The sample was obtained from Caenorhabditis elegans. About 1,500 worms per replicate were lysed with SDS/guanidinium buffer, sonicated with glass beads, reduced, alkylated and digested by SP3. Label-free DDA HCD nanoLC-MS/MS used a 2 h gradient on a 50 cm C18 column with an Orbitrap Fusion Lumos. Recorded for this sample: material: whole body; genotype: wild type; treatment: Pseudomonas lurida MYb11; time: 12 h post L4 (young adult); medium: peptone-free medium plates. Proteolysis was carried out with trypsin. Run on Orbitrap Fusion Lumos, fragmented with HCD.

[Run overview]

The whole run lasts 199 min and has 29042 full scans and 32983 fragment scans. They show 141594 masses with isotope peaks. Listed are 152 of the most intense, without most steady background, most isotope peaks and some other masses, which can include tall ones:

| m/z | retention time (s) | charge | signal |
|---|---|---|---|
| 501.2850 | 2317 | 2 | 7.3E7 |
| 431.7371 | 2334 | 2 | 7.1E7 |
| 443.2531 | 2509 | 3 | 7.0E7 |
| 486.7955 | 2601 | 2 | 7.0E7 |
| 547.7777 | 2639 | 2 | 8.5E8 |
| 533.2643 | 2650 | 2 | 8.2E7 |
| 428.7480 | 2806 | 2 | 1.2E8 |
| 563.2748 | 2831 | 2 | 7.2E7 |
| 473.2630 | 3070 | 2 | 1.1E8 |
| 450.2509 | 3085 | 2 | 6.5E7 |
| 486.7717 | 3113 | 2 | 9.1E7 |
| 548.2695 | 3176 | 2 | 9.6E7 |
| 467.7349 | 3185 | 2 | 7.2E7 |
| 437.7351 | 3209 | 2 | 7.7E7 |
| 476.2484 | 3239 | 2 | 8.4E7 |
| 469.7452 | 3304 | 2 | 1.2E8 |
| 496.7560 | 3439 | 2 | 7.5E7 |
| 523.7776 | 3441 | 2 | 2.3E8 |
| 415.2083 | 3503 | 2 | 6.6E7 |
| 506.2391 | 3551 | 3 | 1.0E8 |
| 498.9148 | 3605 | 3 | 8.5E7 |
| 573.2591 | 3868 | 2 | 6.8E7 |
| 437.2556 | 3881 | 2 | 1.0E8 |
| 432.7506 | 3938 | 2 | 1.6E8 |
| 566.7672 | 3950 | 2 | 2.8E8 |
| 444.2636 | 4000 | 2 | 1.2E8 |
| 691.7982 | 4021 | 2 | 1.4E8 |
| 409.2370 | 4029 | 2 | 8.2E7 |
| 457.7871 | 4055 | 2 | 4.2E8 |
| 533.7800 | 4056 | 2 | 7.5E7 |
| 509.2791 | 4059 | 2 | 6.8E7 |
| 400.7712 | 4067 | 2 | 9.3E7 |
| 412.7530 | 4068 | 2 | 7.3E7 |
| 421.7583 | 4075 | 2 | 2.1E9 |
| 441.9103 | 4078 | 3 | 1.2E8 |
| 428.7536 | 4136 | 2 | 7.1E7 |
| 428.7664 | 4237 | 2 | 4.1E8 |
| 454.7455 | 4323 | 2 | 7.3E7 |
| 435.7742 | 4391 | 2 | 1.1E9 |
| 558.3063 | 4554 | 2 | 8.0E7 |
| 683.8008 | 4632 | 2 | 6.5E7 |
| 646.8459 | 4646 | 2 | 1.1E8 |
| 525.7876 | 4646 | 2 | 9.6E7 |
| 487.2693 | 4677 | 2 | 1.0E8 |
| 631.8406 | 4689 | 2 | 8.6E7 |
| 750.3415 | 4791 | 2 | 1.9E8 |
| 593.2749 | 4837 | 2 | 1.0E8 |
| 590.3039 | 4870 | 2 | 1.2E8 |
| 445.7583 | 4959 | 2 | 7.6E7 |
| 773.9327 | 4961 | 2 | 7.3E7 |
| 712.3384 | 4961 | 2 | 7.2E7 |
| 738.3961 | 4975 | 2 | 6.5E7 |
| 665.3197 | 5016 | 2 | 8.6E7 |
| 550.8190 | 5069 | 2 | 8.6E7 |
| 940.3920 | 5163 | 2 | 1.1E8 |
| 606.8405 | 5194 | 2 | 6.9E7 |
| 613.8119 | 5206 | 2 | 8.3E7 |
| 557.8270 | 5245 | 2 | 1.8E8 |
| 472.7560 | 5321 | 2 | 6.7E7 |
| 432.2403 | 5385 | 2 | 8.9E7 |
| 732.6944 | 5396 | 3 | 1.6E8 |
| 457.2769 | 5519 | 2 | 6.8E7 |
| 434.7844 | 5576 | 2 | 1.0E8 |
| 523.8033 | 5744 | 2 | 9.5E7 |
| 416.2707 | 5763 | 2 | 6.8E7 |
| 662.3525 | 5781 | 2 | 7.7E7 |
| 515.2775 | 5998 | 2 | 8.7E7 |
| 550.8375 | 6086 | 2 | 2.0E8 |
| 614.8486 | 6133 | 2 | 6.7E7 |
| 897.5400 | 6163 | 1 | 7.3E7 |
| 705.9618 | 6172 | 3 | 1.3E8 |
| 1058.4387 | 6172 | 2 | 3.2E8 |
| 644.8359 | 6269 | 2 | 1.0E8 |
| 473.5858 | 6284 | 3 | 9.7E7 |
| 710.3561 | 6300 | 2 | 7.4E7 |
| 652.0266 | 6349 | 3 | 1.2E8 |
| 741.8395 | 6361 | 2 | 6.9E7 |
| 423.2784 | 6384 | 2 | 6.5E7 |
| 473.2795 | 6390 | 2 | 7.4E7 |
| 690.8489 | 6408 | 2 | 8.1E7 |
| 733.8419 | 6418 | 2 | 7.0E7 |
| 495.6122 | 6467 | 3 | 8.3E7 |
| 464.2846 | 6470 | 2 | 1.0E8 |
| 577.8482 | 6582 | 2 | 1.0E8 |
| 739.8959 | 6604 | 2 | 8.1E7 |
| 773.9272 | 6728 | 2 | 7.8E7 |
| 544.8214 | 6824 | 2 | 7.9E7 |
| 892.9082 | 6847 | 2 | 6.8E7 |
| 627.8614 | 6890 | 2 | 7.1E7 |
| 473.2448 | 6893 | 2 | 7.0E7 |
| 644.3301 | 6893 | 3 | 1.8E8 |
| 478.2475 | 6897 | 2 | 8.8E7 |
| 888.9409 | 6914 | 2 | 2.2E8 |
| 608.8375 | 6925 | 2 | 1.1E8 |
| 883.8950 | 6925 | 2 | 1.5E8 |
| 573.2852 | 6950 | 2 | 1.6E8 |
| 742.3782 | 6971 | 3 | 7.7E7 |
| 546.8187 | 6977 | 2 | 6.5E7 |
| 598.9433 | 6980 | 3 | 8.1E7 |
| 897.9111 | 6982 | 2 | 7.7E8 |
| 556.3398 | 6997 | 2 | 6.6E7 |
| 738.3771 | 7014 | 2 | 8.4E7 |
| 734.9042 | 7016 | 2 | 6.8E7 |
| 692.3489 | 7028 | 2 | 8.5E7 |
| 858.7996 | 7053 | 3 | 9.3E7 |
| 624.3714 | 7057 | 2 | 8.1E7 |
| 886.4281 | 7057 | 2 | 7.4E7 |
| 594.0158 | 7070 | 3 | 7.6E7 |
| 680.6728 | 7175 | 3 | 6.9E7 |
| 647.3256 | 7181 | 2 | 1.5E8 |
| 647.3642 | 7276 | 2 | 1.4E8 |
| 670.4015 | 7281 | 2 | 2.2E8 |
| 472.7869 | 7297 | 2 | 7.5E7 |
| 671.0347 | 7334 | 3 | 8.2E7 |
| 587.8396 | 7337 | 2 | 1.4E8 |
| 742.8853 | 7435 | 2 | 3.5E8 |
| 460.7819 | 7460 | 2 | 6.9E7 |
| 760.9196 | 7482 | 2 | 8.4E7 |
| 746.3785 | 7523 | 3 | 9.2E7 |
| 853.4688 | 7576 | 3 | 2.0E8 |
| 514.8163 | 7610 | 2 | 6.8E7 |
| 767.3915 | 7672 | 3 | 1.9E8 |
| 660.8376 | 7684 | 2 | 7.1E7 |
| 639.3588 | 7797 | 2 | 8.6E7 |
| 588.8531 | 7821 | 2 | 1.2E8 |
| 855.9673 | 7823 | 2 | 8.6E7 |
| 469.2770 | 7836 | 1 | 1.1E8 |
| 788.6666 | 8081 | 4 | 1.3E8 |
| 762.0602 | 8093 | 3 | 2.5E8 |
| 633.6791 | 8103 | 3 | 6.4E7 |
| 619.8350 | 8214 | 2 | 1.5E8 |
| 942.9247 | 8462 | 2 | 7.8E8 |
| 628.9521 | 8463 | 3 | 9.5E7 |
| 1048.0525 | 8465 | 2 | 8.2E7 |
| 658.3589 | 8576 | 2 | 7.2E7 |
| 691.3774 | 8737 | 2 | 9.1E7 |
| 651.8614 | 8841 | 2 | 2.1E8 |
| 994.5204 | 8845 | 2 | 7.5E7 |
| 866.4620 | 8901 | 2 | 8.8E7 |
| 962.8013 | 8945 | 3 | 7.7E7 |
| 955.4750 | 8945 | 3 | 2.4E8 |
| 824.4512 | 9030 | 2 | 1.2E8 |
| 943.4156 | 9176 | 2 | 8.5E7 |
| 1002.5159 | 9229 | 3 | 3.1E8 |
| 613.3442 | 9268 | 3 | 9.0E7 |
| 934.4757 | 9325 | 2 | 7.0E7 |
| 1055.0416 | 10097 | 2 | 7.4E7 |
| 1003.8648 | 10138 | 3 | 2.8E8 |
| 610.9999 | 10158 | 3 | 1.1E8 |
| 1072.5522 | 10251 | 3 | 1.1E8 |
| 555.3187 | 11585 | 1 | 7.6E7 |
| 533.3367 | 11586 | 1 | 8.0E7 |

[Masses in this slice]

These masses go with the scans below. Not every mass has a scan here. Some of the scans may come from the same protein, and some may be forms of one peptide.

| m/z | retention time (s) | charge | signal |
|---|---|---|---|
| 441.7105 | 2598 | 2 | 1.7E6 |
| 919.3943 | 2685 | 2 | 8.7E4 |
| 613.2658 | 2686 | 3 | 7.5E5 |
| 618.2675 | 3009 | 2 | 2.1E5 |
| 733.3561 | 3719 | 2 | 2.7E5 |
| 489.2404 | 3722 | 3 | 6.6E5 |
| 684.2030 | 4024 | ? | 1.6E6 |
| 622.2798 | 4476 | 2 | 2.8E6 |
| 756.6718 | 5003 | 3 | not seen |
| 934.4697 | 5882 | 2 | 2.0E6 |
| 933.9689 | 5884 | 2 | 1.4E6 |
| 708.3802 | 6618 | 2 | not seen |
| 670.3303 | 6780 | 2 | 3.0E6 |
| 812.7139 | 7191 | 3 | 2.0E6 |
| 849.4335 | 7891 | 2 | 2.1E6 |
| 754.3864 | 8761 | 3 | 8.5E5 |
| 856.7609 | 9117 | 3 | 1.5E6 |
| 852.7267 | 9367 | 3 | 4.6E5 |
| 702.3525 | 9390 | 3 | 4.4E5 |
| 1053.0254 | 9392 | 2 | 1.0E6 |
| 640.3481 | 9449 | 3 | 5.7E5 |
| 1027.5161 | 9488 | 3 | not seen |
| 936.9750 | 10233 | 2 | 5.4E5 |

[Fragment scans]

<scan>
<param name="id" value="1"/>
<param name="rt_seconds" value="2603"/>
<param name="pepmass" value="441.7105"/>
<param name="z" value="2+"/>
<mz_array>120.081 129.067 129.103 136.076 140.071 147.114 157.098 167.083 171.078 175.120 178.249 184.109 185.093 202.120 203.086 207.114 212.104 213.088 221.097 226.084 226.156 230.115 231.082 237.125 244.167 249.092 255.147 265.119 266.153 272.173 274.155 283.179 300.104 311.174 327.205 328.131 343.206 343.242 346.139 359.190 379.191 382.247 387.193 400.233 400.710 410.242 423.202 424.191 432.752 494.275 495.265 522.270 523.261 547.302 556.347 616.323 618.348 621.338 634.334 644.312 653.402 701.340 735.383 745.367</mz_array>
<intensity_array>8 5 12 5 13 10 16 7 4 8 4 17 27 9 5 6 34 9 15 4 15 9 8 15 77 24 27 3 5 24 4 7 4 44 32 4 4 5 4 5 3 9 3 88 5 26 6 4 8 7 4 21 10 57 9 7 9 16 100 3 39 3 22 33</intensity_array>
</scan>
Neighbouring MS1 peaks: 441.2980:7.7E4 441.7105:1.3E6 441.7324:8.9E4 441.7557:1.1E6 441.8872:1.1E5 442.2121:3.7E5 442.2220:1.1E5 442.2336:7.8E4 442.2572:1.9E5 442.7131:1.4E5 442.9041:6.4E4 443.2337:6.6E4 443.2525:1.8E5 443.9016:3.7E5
Call: M(ox)TSFGAPR (99%)
Fragment matches:
120.081  immonium F
175.120  y1
185.093  b2-64
221.097  a2
231.082  b2-18
249.092  b2
255.147  y2-17
272.173  y2
274.155  y5^2+
359.190  y7-18^2+
400.233  y4
547.302  y5
616.323  y6-18
634.334  y6
644.312  b7-64
735.383  y7

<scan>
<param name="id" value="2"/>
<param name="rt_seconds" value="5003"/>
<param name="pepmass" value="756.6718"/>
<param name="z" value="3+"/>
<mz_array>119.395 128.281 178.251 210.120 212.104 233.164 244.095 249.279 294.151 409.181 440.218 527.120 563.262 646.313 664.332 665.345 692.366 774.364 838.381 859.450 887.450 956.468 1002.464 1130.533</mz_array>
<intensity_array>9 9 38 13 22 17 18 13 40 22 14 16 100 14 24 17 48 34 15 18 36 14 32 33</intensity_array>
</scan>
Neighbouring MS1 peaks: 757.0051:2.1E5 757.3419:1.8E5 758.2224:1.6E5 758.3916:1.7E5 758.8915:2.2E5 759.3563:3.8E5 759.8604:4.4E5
Call: DRYQPNIDQC(cam)DAQAAIDM(ox)K (90%)
Fragment matches:
212.104  int. PN
244.095  int. DQ
294.151  y2
409.181  y3
440.218  int. PNID
563.262  b4
646.313  y6-18
664.332  y6
774.364  b6
838.381  b14^2+
859.450  a7
887.450  b7
1002.464  b8
1130.533  b9

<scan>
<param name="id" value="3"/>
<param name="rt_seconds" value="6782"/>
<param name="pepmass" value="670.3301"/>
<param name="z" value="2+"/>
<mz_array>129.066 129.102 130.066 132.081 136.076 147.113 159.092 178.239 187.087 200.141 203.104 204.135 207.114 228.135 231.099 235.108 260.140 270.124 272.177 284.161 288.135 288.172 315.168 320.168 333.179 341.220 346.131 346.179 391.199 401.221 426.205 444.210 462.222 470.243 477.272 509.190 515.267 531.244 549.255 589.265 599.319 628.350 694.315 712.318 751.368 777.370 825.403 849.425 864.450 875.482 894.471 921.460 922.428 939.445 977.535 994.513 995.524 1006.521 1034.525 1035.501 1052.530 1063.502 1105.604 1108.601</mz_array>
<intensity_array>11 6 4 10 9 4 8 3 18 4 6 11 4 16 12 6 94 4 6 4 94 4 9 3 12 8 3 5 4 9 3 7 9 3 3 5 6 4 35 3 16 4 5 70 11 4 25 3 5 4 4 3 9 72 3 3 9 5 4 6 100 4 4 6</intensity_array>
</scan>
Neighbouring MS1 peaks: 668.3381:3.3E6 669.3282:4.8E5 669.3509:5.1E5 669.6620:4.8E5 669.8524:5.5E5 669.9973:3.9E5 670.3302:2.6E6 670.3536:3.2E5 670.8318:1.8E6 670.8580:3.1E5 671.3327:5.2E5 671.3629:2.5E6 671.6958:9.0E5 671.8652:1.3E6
Call: TWLNIYSEEGK (99%)
Fragment matches:
129.102  y1-18
136.076  immonium Y
147.113  y1
159.092  immonium W
200.141  int. LN-28
204.135  y2
228.135  int. LN
260.140  a2
270.124  b2-18
288.135  b2
315.168  y3-18
333.179  y3
341.220  int. LNI
391.199  int. NIY
401.221  b3
444.210  y4-18
462.222  y4
509.190  int. YSEE
515.267  b4
531.244  y5-18
549.255  y5
628.350  b5
694.315  y6-18
712.318  y6
825.403  y7
922.428  y8-17
939.445  y8
1034.525  y9-18
1035.501  y9-17
1052.530  y9

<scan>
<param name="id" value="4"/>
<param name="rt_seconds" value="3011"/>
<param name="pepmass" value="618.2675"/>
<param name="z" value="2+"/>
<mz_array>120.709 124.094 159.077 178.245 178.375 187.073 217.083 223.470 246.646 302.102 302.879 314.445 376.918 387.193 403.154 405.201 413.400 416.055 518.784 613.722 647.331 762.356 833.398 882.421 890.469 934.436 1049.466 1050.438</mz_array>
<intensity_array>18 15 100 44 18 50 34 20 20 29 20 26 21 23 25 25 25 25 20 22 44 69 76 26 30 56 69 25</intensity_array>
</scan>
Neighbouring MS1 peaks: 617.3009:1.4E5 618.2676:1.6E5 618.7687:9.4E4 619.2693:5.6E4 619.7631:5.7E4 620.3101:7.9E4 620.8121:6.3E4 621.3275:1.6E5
Call: DADTADLEEEK (99%)
Fragment matches:
159.077  a2
187.073  b2
217.083  int. DT
302.102  b3
387.193  y3-18
403.154  b4
405.201  y3
647.331  y5
762.356  y6
833.398  y7
934.436  y8
1049.466  y9

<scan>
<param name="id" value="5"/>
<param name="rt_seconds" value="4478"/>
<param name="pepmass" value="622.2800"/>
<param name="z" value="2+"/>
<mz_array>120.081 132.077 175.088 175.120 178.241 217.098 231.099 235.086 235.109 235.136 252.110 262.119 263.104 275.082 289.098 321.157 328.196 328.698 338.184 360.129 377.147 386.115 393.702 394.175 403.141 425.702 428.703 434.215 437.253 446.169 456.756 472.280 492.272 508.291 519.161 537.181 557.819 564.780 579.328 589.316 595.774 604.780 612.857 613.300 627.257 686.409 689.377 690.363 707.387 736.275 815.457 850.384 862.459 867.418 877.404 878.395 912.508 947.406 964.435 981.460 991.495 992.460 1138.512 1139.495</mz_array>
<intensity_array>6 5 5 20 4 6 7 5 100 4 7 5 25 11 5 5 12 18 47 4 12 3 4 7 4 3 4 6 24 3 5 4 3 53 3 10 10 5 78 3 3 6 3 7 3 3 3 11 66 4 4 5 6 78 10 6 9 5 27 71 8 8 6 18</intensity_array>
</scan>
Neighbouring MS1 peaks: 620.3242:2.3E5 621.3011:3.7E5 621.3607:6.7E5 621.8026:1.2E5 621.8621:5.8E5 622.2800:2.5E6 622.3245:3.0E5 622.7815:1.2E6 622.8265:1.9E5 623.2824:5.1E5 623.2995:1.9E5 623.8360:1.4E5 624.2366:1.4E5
Call: DFNC(cam)QAAVYR (99%)
Fragment matches:
120.081  immonium F
175.120  y1
235.109  a2
262.119  int. FN
263.104  b2
275.082  int. NC(cam)
289.098  int. C(cam)Q
321.157  y2-17
338.184  y2
377.147  b3
403.141  int. NC(cam)Q
425.702  y7-17^2+
434.215  y7^2+
437.253  y3
508.291  y4
537.181  b4
579.328  y5
690.363  y6-17
707.387  y6
736.275  b6
850.384  y7-17
867.418  y7
964.435  y8-17
981.460  y8

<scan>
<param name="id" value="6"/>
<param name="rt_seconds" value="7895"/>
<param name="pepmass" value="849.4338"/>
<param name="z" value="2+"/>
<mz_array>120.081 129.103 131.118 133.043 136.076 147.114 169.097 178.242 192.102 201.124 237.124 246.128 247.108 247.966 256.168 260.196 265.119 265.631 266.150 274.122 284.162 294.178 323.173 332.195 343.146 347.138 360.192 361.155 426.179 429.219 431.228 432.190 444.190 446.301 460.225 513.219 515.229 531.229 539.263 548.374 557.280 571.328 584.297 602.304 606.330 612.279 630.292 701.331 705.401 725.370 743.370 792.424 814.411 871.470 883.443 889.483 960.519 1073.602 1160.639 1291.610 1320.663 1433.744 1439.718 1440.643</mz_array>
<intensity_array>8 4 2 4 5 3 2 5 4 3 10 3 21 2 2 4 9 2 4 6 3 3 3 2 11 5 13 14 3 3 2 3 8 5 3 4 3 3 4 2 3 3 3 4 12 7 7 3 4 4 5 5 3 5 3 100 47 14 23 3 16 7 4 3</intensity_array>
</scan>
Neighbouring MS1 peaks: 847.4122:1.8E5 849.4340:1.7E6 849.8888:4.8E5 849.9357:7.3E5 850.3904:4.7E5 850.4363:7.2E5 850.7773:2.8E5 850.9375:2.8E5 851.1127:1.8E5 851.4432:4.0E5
Call: YTLC(cam)SLAPSVC(cam)SVLK (99%)
Fragment matches:
129.103  y1-18
133.043  immonium C(cam)
136.076  immonium Y
147.114  y1
169.097  int. AP
201.124  int. SL
237.124  a2
246.128  int. LC(cam)-28
247.108  b2-18
260.196  y2
265.119  b2
266.150  int. PSV-18
274.122  int. LC(cam)
284.162  int. PSV
343.146  int. LC(cam)S-18
347.138  int. SVC(cam)
360.192  b3-18
361.155  int. LC(cam)S
432.190  int. C(cam)SLA
444.190  int. PSVC(cam)
446.301  y4
460.225  int. C(cam)SVL
606.330  y5
630.292  int. PSVC(cam)SV
705.401  y6
792.424  y7
871.470  y8-18
889.483  y8
960.519  y9
1073.602  y10
1160.639  y11
1320.663  y12
1433.744  y13

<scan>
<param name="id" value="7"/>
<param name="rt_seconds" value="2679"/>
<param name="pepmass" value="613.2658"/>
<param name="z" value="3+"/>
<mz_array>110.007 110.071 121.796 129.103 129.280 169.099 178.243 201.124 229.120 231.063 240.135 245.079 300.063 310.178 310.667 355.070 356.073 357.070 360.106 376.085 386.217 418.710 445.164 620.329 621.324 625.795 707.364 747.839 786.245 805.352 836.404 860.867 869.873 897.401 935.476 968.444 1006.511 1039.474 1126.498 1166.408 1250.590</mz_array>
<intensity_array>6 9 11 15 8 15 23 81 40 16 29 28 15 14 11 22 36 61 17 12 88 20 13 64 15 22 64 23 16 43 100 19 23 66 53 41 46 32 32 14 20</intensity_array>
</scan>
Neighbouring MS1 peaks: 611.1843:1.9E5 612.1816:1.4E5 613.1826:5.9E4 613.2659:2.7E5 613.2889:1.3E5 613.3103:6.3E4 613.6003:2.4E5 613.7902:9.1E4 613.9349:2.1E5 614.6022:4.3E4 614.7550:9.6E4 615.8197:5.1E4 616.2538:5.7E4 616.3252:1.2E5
Call: VEDDEDEAVESPHPNR (99%)
Fragment matches:
110.071  immonium H
201.124  a2
229.120  b2
231.063  int. DD
245.079  int. ED
310.667  y5^2+
360.106  int. EDD
386.217  y3
418.710  y7^2+
620.329  y5
625.795  y11^2+
707.364  y6
747.839  y13^2+
805.352  y14^2+
836.404  y7
860.867  y15-18^2+
869.873  y15^2+
935.476  y8
1006.511  y9
1250.590  y11

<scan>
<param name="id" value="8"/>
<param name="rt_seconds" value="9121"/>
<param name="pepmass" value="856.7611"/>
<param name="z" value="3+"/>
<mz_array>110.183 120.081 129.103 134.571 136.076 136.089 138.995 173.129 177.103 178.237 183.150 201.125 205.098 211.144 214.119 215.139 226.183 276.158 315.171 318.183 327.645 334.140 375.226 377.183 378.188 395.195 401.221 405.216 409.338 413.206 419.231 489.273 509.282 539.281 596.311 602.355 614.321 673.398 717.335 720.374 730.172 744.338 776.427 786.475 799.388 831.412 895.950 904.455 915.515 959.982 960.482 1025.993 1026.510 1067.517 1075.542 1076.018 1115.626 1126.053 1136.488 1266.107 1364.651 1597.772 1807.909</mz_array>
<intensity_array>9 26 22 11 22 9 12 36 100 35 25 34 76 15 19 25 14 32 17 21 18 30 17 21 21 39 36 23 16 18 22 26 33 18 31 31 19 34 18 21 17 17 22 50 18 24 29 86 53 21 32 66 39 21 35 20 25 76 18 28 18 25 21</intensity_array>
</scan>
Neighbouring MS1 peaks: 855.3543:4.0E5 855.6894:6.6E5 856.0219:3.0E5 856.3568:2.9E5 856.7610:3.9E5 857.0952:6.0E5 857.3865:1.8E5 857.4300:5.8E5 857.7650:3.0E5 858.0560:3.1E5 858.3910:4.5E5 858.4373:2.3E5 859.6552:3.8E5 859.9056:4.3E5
Call: GFITVNEPITDEDSLELALNVEK + a sodium ion in place of a proton (+21.982 Da) (site open) (90%)
Fragment matches:
120.081  immonium F
129.103  y1-18
173.129  int. TV-28
177.103  a2
183.150  int. PI-28
201.125  int. TV
205.098  b2
211.144  int. PI
214.119  int. VN
215.139  int. IT
276.158  y2
315.171  int. TVN
318.183  b3
375.226  y3
401.221  b4-18
419.231  b4
489.273  y4
602.355  y5
614.321  b6-18
673.398  y6
786.475  y7
799.388  y14^2+
895.950  y16-17^2+
904.455  y16^2+
915.515  y8
959.982  y17-18^2+
960.482  y17-17^2+
1025.993  y18^2+
1075.542  y19^2+
1115.626  y10
1126.053  y20^2+
1597.772  y14
1807.909  y16

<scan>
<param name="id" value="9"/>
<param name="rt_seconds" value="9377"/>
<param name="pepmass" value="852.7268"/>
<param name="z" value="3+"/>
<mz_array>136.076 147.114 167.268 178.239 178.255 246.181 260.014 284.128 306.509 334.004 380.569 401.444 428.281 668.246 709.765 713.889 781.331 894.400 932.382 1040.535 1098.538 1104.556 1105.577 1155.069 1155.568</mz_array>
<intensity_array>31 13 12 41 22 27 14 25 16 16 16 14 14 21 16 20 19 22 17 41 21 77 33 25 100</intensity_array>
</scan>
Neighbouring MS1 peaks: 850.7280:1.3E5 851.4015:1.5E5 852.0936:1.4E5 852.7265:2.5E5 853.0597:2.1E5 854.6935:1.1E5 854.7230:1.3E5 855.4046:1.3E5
Call: no confident match

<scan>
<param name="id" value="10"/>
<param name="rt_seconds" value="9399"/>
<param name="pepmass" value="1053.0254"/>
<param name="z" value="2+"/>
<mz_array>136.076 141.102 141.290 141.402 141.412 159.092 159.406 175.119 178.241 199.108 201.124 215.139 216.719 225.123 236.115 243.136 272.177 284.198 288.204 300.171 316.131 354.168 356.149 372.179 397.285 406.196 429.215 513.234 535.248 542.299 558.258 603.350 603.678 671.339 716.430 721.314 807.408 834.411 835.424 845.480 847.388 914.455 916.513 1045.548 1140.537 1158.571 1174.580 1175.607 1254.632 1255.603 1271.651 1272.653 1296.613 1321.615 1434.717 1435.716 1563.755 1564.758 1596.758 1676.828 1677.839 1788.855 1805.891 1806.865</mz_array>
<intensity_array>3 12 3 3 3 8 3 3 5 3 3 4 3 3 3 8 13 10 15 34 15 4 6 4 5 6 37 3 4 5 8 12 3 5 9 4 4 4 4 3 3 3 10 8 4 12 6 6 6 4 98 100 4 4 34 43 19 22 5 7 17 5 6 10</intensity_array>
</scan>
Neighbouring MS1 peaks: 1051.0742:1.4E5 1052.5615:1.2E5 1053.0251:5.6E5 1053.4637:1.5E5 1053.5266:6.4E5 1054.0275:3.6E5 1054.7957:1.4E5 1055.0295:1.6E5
Call: IWELEYPEEAEISLDRL (99%)
Fragment matches:
136.076  immonium Y
159.092  immonium W
201.124  int. IS
215.139  int. EL-28
225.123  int. EL-18
243.136  int. EL
272.177  a2
288.204  y2
300.171  b2
316.131  int. WE
354.168  int. ELE-18
356.149  int. PEE
372.179  int. ELE
406.196  int. LEY
429.215  b3
542.299  b4
558.258  int. WELE
603.350  y5
671.339  b5
716.430  y6
834.411  b6
845.480  y7
916.513  y8
1045.548  y9
1174.580  y10
1254.632  y11-17
1271.651  y11
1272.653  y11 isotope
1434.717  y12
1435.716  y12 isotope
1563.755  y13
1564.758  y13 isotope
1676.828  y14
1788.855  y15-17
1805.891  y15

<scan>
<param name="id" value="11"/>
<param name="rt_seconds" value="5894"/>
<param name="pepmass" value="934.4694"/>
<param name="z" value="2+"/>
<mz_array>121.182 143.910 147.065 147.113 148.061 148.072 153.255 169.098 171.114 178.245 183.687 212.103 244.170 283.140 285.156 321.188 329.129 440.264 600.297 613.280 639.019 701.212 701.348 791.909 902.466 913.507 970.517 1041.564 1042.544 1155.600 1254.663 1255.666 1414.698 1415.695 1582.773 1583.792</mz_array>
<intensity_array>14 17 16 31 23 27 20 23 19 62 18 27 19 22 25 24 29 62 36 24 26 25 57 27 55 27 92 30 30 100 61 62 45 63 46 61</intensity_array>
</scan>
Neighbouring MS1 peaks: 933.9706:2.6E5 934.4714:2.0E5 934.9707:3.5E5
Call: AVNPAC(cam)VNAGLVTC(cam)PAPR via the M+1 peak (99%)
Fragment matches:
169.098  int. PA
171.114  b2
212.103  int. NP
283.140  int. NPA
285.156  b3
329.129  int. PAC(cam)
440.264  y4
600.297  y5
613.280  b6
701.348  y6
791.909  y15^2+
913.507  y8
970.517  y9
1041.564  y10
1155.600  y11
1254.663  y12
1255.666  y12 isotope
1414.698  y13
1415.695  y13 isotope
1582.773  y15

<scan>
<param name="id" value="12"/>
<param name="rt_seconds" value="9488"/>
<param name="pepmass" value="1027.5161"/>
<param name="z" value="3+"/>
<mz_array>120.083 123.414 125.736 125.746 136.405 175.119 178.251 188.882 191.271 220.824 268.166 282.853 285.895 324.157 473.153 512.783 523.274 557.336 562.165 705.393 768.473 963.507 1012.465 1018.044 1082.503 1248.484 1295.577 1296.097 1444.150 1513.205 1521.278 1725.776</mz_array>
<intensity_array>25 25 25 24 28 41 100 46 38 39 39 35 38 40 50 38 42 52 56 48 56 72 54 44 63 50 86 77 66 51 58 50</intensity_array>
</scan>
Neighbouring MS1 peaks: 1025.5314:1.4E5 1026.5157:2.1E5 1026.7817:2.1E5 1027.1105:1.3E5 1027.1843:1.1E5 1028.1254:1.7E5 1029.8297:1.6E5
Call: no reliable match

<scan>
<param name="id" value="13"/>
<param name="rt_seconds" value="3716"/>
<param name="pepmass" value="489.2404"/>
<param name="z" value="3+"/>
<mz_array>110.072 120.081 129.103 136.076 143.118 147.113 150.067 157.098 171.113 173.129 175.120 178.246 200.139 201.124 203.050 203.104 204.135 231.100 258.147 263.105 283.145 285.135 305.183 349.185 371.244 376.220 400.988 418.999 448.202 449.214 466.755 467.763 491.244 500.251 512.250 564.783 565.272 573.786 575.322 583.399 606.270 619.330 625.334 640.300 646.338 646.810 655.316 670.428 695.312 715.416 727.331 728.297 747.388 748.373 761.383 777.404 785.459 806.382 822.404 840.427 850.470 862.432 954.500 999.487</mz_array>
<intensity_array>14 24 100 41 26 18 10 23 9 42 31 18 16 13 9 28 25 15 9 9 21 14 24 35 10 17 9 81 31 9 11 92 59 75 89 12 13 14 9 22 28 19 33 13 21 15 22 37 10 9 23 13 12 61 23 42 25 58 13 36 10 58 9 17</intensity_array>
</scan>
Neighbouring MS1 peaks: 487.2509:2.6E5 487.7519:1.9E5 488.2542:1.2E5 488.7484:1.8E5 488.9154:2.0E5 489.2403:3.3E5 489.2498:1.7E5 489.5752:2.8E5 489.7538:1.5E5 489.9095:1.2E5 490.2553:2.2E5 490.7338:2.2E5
Call: GVYFHTDAAQATGK (99%)
Fragment matches:
110.072  immonium H
120.081  immonium F
129.103  a2
136.076  immonium Y
147.113  y1
157.098  b2
204.135  y2
305.183  y3
376.220  y4
448.202  int. YFH
491.244  y10-18^2+
500.251  y10^2+
564.783  y11-18^2+
565.272  y11-17^2+
573.786  y11^2+
575.322  y6
655.316  y12^2+
761.383  y8
862.432  y9
999.487  y10

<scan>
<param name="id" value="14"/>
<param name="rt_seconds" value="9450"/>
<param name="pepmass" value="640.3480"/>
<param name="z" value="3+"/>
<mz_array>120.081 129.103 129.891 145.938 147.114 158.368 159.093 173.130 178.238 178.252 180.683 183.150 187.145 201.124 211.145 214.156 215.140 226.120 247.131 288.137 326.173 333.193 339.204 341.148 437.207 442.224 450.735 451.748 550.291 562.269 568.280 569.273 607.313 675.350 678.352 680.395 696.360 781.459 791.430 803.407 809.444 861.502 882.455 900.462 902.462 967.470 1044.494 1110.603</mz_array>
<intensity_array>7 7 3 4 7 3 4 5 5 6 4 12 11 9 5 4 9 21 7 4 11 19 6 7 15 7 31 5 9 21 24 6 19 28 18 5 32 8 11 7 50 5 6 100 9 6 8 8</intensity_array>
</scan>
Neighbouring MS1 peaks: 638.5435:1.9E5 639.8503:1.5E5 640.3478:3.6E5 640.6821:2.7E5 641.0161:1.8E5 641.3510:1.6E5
Call: EPIDIGALPIPQLGGDWK (90%)
Fragment matches:
129.103  y1-18
147.114  y1
159.093  immonium W
183.150  int. PI-28
211.145  int. PI
226.120  int. PQ
326.173  int. PID
333.193  y2
339.204  int. IPQ
437.207  b4-18
442.224  y8-17^2+
450.735  y8^2+
550.291  b5-18
562.269  y5
568.280  int. PQLGGD
607.313  b6-18
675.350  y6
678.352  b7-18
696.360  b7
791.430  b8-18
803.407  y7
809.444  b8
882.455  y8-18
900.462  y8
1110.603  y10

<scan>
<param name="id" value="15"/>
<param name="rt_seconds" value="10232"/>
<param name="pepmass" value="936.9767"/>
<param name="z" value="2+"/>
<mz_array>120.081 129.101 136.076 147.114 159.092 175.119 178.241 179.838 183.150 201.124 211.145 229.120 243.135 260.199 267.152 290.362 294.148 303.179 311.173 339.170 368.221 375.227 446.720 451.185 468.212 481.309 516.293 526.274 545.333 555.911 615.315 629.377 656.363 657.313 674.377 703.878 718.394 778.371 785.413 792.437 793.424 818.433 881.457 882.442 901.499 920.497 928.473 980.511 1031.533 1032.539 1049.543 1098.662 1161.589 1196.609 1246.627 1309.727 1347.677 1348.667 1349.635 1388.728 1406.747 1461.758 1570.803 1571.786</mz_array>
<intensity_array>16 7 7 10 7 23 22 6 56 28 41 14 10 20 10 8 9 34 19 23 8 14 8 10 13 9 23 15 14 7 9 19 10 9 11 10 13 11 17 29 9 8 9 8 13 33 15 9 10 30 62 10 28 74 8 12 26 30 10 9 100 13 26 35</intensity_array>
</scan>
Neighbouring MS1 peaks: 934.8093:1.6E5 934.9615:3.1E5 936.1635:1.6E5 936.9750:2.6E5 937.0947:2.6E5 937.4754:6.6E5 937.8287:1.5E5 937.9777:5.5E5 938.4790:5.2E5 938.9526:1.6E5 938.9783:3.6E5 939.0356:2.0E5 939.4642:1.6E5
Call: DLSPLWEMVQEGIDLK (99%)
Fragment matches:
147.114  y1
159.092  immonium W
201.124  a2
229.120  b2
260.199  y2
375.227  y3
545.333  y5
656.363  y6-18
657.313  int. PLWEM
674.377  y6
785.413  y7-17
901.499  y8
928.473  p-17^2+
1032.539  y9
1161.589  y10
1347.677  y11

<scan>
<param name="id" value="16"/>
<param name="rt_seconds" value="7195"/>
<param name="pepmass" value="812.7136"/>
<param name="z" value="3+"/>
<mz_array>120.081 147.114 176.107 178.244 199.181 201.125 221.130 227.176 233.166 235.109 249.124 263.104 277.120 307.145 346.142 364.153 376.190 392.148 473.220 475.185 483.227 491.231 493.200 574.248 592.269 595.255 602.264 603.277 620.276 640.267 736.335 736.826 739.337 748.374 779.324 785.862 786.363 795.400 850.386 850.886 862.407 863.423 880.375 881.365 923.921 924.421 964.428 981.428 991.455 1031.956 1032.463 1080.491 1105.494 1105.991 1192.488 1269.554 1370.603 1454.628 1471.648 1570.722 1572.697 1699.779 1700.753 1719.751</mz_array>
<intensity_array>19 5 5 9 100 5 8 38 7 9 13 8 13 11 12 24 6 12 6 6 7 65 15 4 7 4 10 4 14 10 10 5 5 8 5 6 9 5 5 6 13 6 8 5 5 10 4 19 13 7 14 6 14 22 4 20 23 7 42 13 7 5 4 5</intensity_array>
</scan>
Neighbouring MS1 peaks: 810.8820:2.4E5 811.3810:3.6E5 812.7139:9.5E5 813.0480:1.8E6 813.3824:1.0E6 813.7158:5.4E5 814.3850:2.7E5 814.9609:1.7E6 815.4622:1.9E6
Call: IIFTDFEVTTYDENKEPSC(cam)K (99%)
Fragment matches:
120.081  immonium F
147.114  y1
199.181  a2
201.125  int. VT
221.130  int. FT-28
227.176  b2
235.109  int. DF-28
249.124  int. FT
263.104  int. DF
277.120  int. FE
307.145  y2
346.142  int. FTD-18
364.153  int. FTD
376.190  int. FEV
392.148  int. DFE
473.220  y4-18
491.231  y4
493.200  int. TDFE
602.264  y5-18
620.276  y5
736.335  y12^2+
748.374  y6
785.862  y13^2+
786.363  y13^2+ isotope
850.386  y14^2+
850.886  y14^2+ isotope
862.407  y7
923.921  y15^2+
924.421  y15^2+ isotope
981.428  y16^2+
991.455  y8
1031.956  y17^2+
1032.463  y17^2+ isotope
1105.494  y18^2+
1105.991  y18^2+ isotope
1269.554  y10
1370.603  y11
1454.628  y12-17
1471.648  y12
1570.722  y13
1699.779  y14

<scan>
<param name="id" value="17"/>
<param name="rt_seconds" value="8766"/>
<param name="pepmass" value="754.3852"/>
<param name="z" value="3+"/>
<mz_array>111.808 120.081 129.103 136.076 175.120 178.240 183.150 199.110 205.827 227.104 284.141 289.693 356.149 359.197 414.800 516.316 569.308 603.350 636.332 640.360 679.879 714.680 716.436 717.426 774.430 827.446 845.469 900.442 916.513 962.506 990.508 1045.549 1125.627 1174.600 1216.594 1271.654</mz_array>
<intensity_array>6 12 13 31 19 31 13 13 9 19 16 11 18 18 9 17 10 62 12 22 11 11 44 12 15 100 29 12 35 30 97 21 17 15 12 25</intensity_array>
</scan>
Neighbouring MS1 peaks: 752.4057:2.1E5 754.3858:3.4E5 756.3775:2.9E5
Compared with scan 10, this peptide measures about 156.10 Da heavier. The peaks in common include scan 10's y5, y6, y7, y8, y9, y10 and y11. Moved by the same mass: scan 10's b5 to 827.446 (b6 here), b6 to 990.508 (b7 here).
Call: RIWELEYPEEAEISLDRL (99%)
Fragment matches:
136.076  immonium Y
199.110  int. PE-28
227.104  int. PE
356.149  int. PEE
516.316  y4
603.350  y5
636.332  y11^2+
716.436  y6
827.446  b6
845.469  y7
916.513  y8
990.508  b7
1045.549  y9
1174.600  y10
1216.594  b9
1271.654  y11

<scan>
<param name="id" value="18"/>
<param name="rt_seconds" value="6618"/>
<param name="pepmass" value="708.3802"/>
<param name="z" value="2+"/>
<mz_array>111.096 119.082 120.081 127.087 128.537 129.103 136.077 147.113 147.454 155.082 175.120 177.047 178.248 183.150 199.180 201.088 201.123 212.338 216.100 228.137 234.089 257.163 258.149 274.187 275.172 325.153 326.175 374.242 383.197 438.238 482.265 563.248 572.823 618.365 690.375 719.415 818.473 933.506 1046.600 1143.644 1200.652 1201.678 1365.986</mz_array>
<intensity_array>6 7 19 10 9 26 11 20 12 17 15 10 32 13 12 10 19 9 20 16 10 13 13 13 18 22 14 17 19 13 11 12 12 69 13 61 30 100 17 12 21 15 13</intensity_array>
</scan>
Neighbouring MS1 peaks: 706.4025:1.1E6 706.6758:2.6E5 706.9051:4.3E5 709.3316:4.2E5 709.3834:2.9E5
Call: TNGPIDVTPFVQK (99%)
Fragment matches:
120.081  immonium F
127.087  int. GP-28
129.103  y1-18
147.113  y1
155.082  int. GP
201.123  int. VT
216.100  b2
228.137  int. VQ
257.163  y2-18
258.149  y2-17
275.172  y2
326.175  int. PID
374.242  y3
383.197  int. GPID
618.365  y5
719.415  y6
818.473  y7
933.506  y8
1046.600  y9
1143.644  y10
1200.652  y11

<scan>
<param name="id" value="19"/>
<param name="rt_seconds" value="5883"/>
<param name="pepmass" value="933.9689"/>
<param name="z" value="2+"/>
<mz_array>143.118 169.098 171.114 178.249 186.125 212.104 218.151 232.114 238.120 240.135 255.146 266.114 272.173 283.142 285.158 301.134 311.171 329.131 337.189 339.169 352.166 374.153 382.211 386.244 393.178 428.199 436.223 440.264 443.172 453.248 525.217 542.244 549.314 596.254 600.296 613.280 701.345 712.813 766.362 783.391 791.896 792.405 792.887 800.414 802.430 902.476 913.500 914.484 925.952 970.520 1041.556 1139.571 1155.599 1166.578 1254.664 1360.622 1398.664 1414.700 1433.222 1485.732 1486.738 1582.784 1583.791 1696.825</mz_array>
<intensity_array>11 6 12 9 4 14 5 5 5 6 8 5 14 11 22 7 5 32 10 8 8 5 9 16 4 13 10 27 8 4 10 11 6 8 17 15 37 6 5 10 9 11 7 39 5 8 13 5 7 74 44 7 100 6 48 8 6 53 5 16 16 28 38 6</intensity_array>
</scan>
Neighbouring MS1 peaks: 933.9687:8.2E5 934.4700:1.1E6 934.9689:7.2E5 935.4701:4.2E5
Call: AVNPAC(cam)VNAGLVTC(cam)PAPR (99%)
Fragment matches:
143.118  a2
169.098  int. PA
171.114  b2
212.104  int. NP
255.146  y2-17
272.173  y2
283.142  int. NPA
285.158  b3
311.171  int. VNP
329.131  int. PAC(cam)
374.153  int. C(cam)VN
382.211  b4
428.199  int. PAC(cam)V
436.223  b5-17
440.264  y4
443.172  int. NPAC(cam)
453.248  b5
542.244  int. PAC(cam)VN
596.254  b6-17
600.296  y5
613.280  b6
701.345  y6
783.391  y7-17
791.896  y15^2+
800.414  y7
913.500  y8
970.520  y9
1041.556  y10
1155.599  y11
1254.664  y12
1414.700  y13
1485.732  y14
1486.738  y14 isotope
1582.784  y15
1583.791  y15 isotope
1696.825  y16

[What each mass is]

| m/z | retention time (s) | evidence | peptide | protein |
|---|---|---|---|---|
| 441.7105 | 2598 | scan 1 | M(ox)TSFGAPR | unc-87 |
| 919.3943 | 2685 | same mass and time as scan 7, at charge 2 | VEDDEDEAVESPHPNR | mct-4 |
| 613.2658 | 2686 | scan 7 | VEDDEDEAVESPHPNR | mct-4 |
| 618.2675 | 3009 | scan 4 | DADTADLEEEK | mct-4 |
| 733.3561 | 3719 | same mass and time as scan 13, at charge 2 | GVYFHTDAAQATGK | nfs-1 |
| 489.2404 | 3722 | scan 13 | GVYFHTDAAQATGK | nfs-1 |
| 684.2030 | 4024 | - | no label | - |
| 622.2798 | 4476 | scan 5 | DFNC(cam)QAAVYR | irg-3 |
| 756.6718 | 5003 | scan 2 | DRYQPNIDQC(cam)DAQAAIDM(ox)K | irg-3 |
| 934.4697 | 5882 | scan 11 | AVNPAC(cam)VNAGLVTC(cam)PAPR via the M+1 peak | irg-3 |
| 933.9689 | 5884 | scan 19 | AVNPAC(cam)VNAGLVTC(cam)PAPR | irg-3 |
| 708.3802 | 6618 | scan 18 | TNGPIDVTPFVQK | dct-18 |
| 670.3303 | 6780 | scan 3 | TWLNIYSEEGK | dct-18 |
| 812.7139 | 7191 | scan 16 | IIFTDFEVTTYDENKEPSC(cam)K | dct-18 |
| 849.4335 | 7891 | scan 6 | YTLC(cam)SLAPSVC(cam)SVLK | dct-18 |
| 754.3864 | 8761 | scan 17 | RIWELEYPEEAEISLDRL | unc-87 |
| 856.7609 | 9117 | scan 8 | GFITVNEPITDEDSLELALNVEK with a sodium ion in place of a proton (+21.982 Da); the site is not settled | dct-18 |
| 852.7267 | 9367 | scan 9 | no label | - |
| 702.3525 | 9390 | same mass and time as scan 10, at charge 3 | IWELEYPEEAEISLDRL | unc-87 |
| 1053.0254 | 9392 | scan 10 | IWELEYPEEAEISLDRL | unc-87 |
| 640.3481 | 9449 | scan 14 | EPIDIGALPIPQLGGDWK | dct-18 |
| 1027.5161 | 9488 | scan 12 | no label | - |
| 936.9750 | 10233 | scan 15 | DLSPLWEMVQEGIDLK | nfs-1 |

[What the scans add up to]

- Scans 1, 10 and 17: 3 peptides of Protein unc-87 (unc-87, P37806). These scans cover residues 532-539 and 548-565 of its 565 residues.
- Scans 2, 5, 11 and 19: 3 peptides of Infection Response protein (irg-3, P91316). These scans cover residues 143-161, 173-182 and 203-220 of its 220 residues.
- Scans 3, 6, 8, 14, 16 and 18: 6 peptides of DAF-16/FOXO Controlled, germline Tumor affecting (dct-18, O62277). These scans cover residues 39-58, 75-97, 123-137, 140-170 and 192-202 of its 223 residues.
- Scans 4 and 7: 2 peptides of Major facilitator superfamily (MFS) profile domain-containing protein (mct-4, H2L0E5). These scans cover residues 222-237 and 640-650 of its 677 residues.
- Scans 13 and 15: 2 peptides of cysteine desulfurase (nfs-1, O61741). These scans cover residues 181-194 and 390-405 of its 412 residues.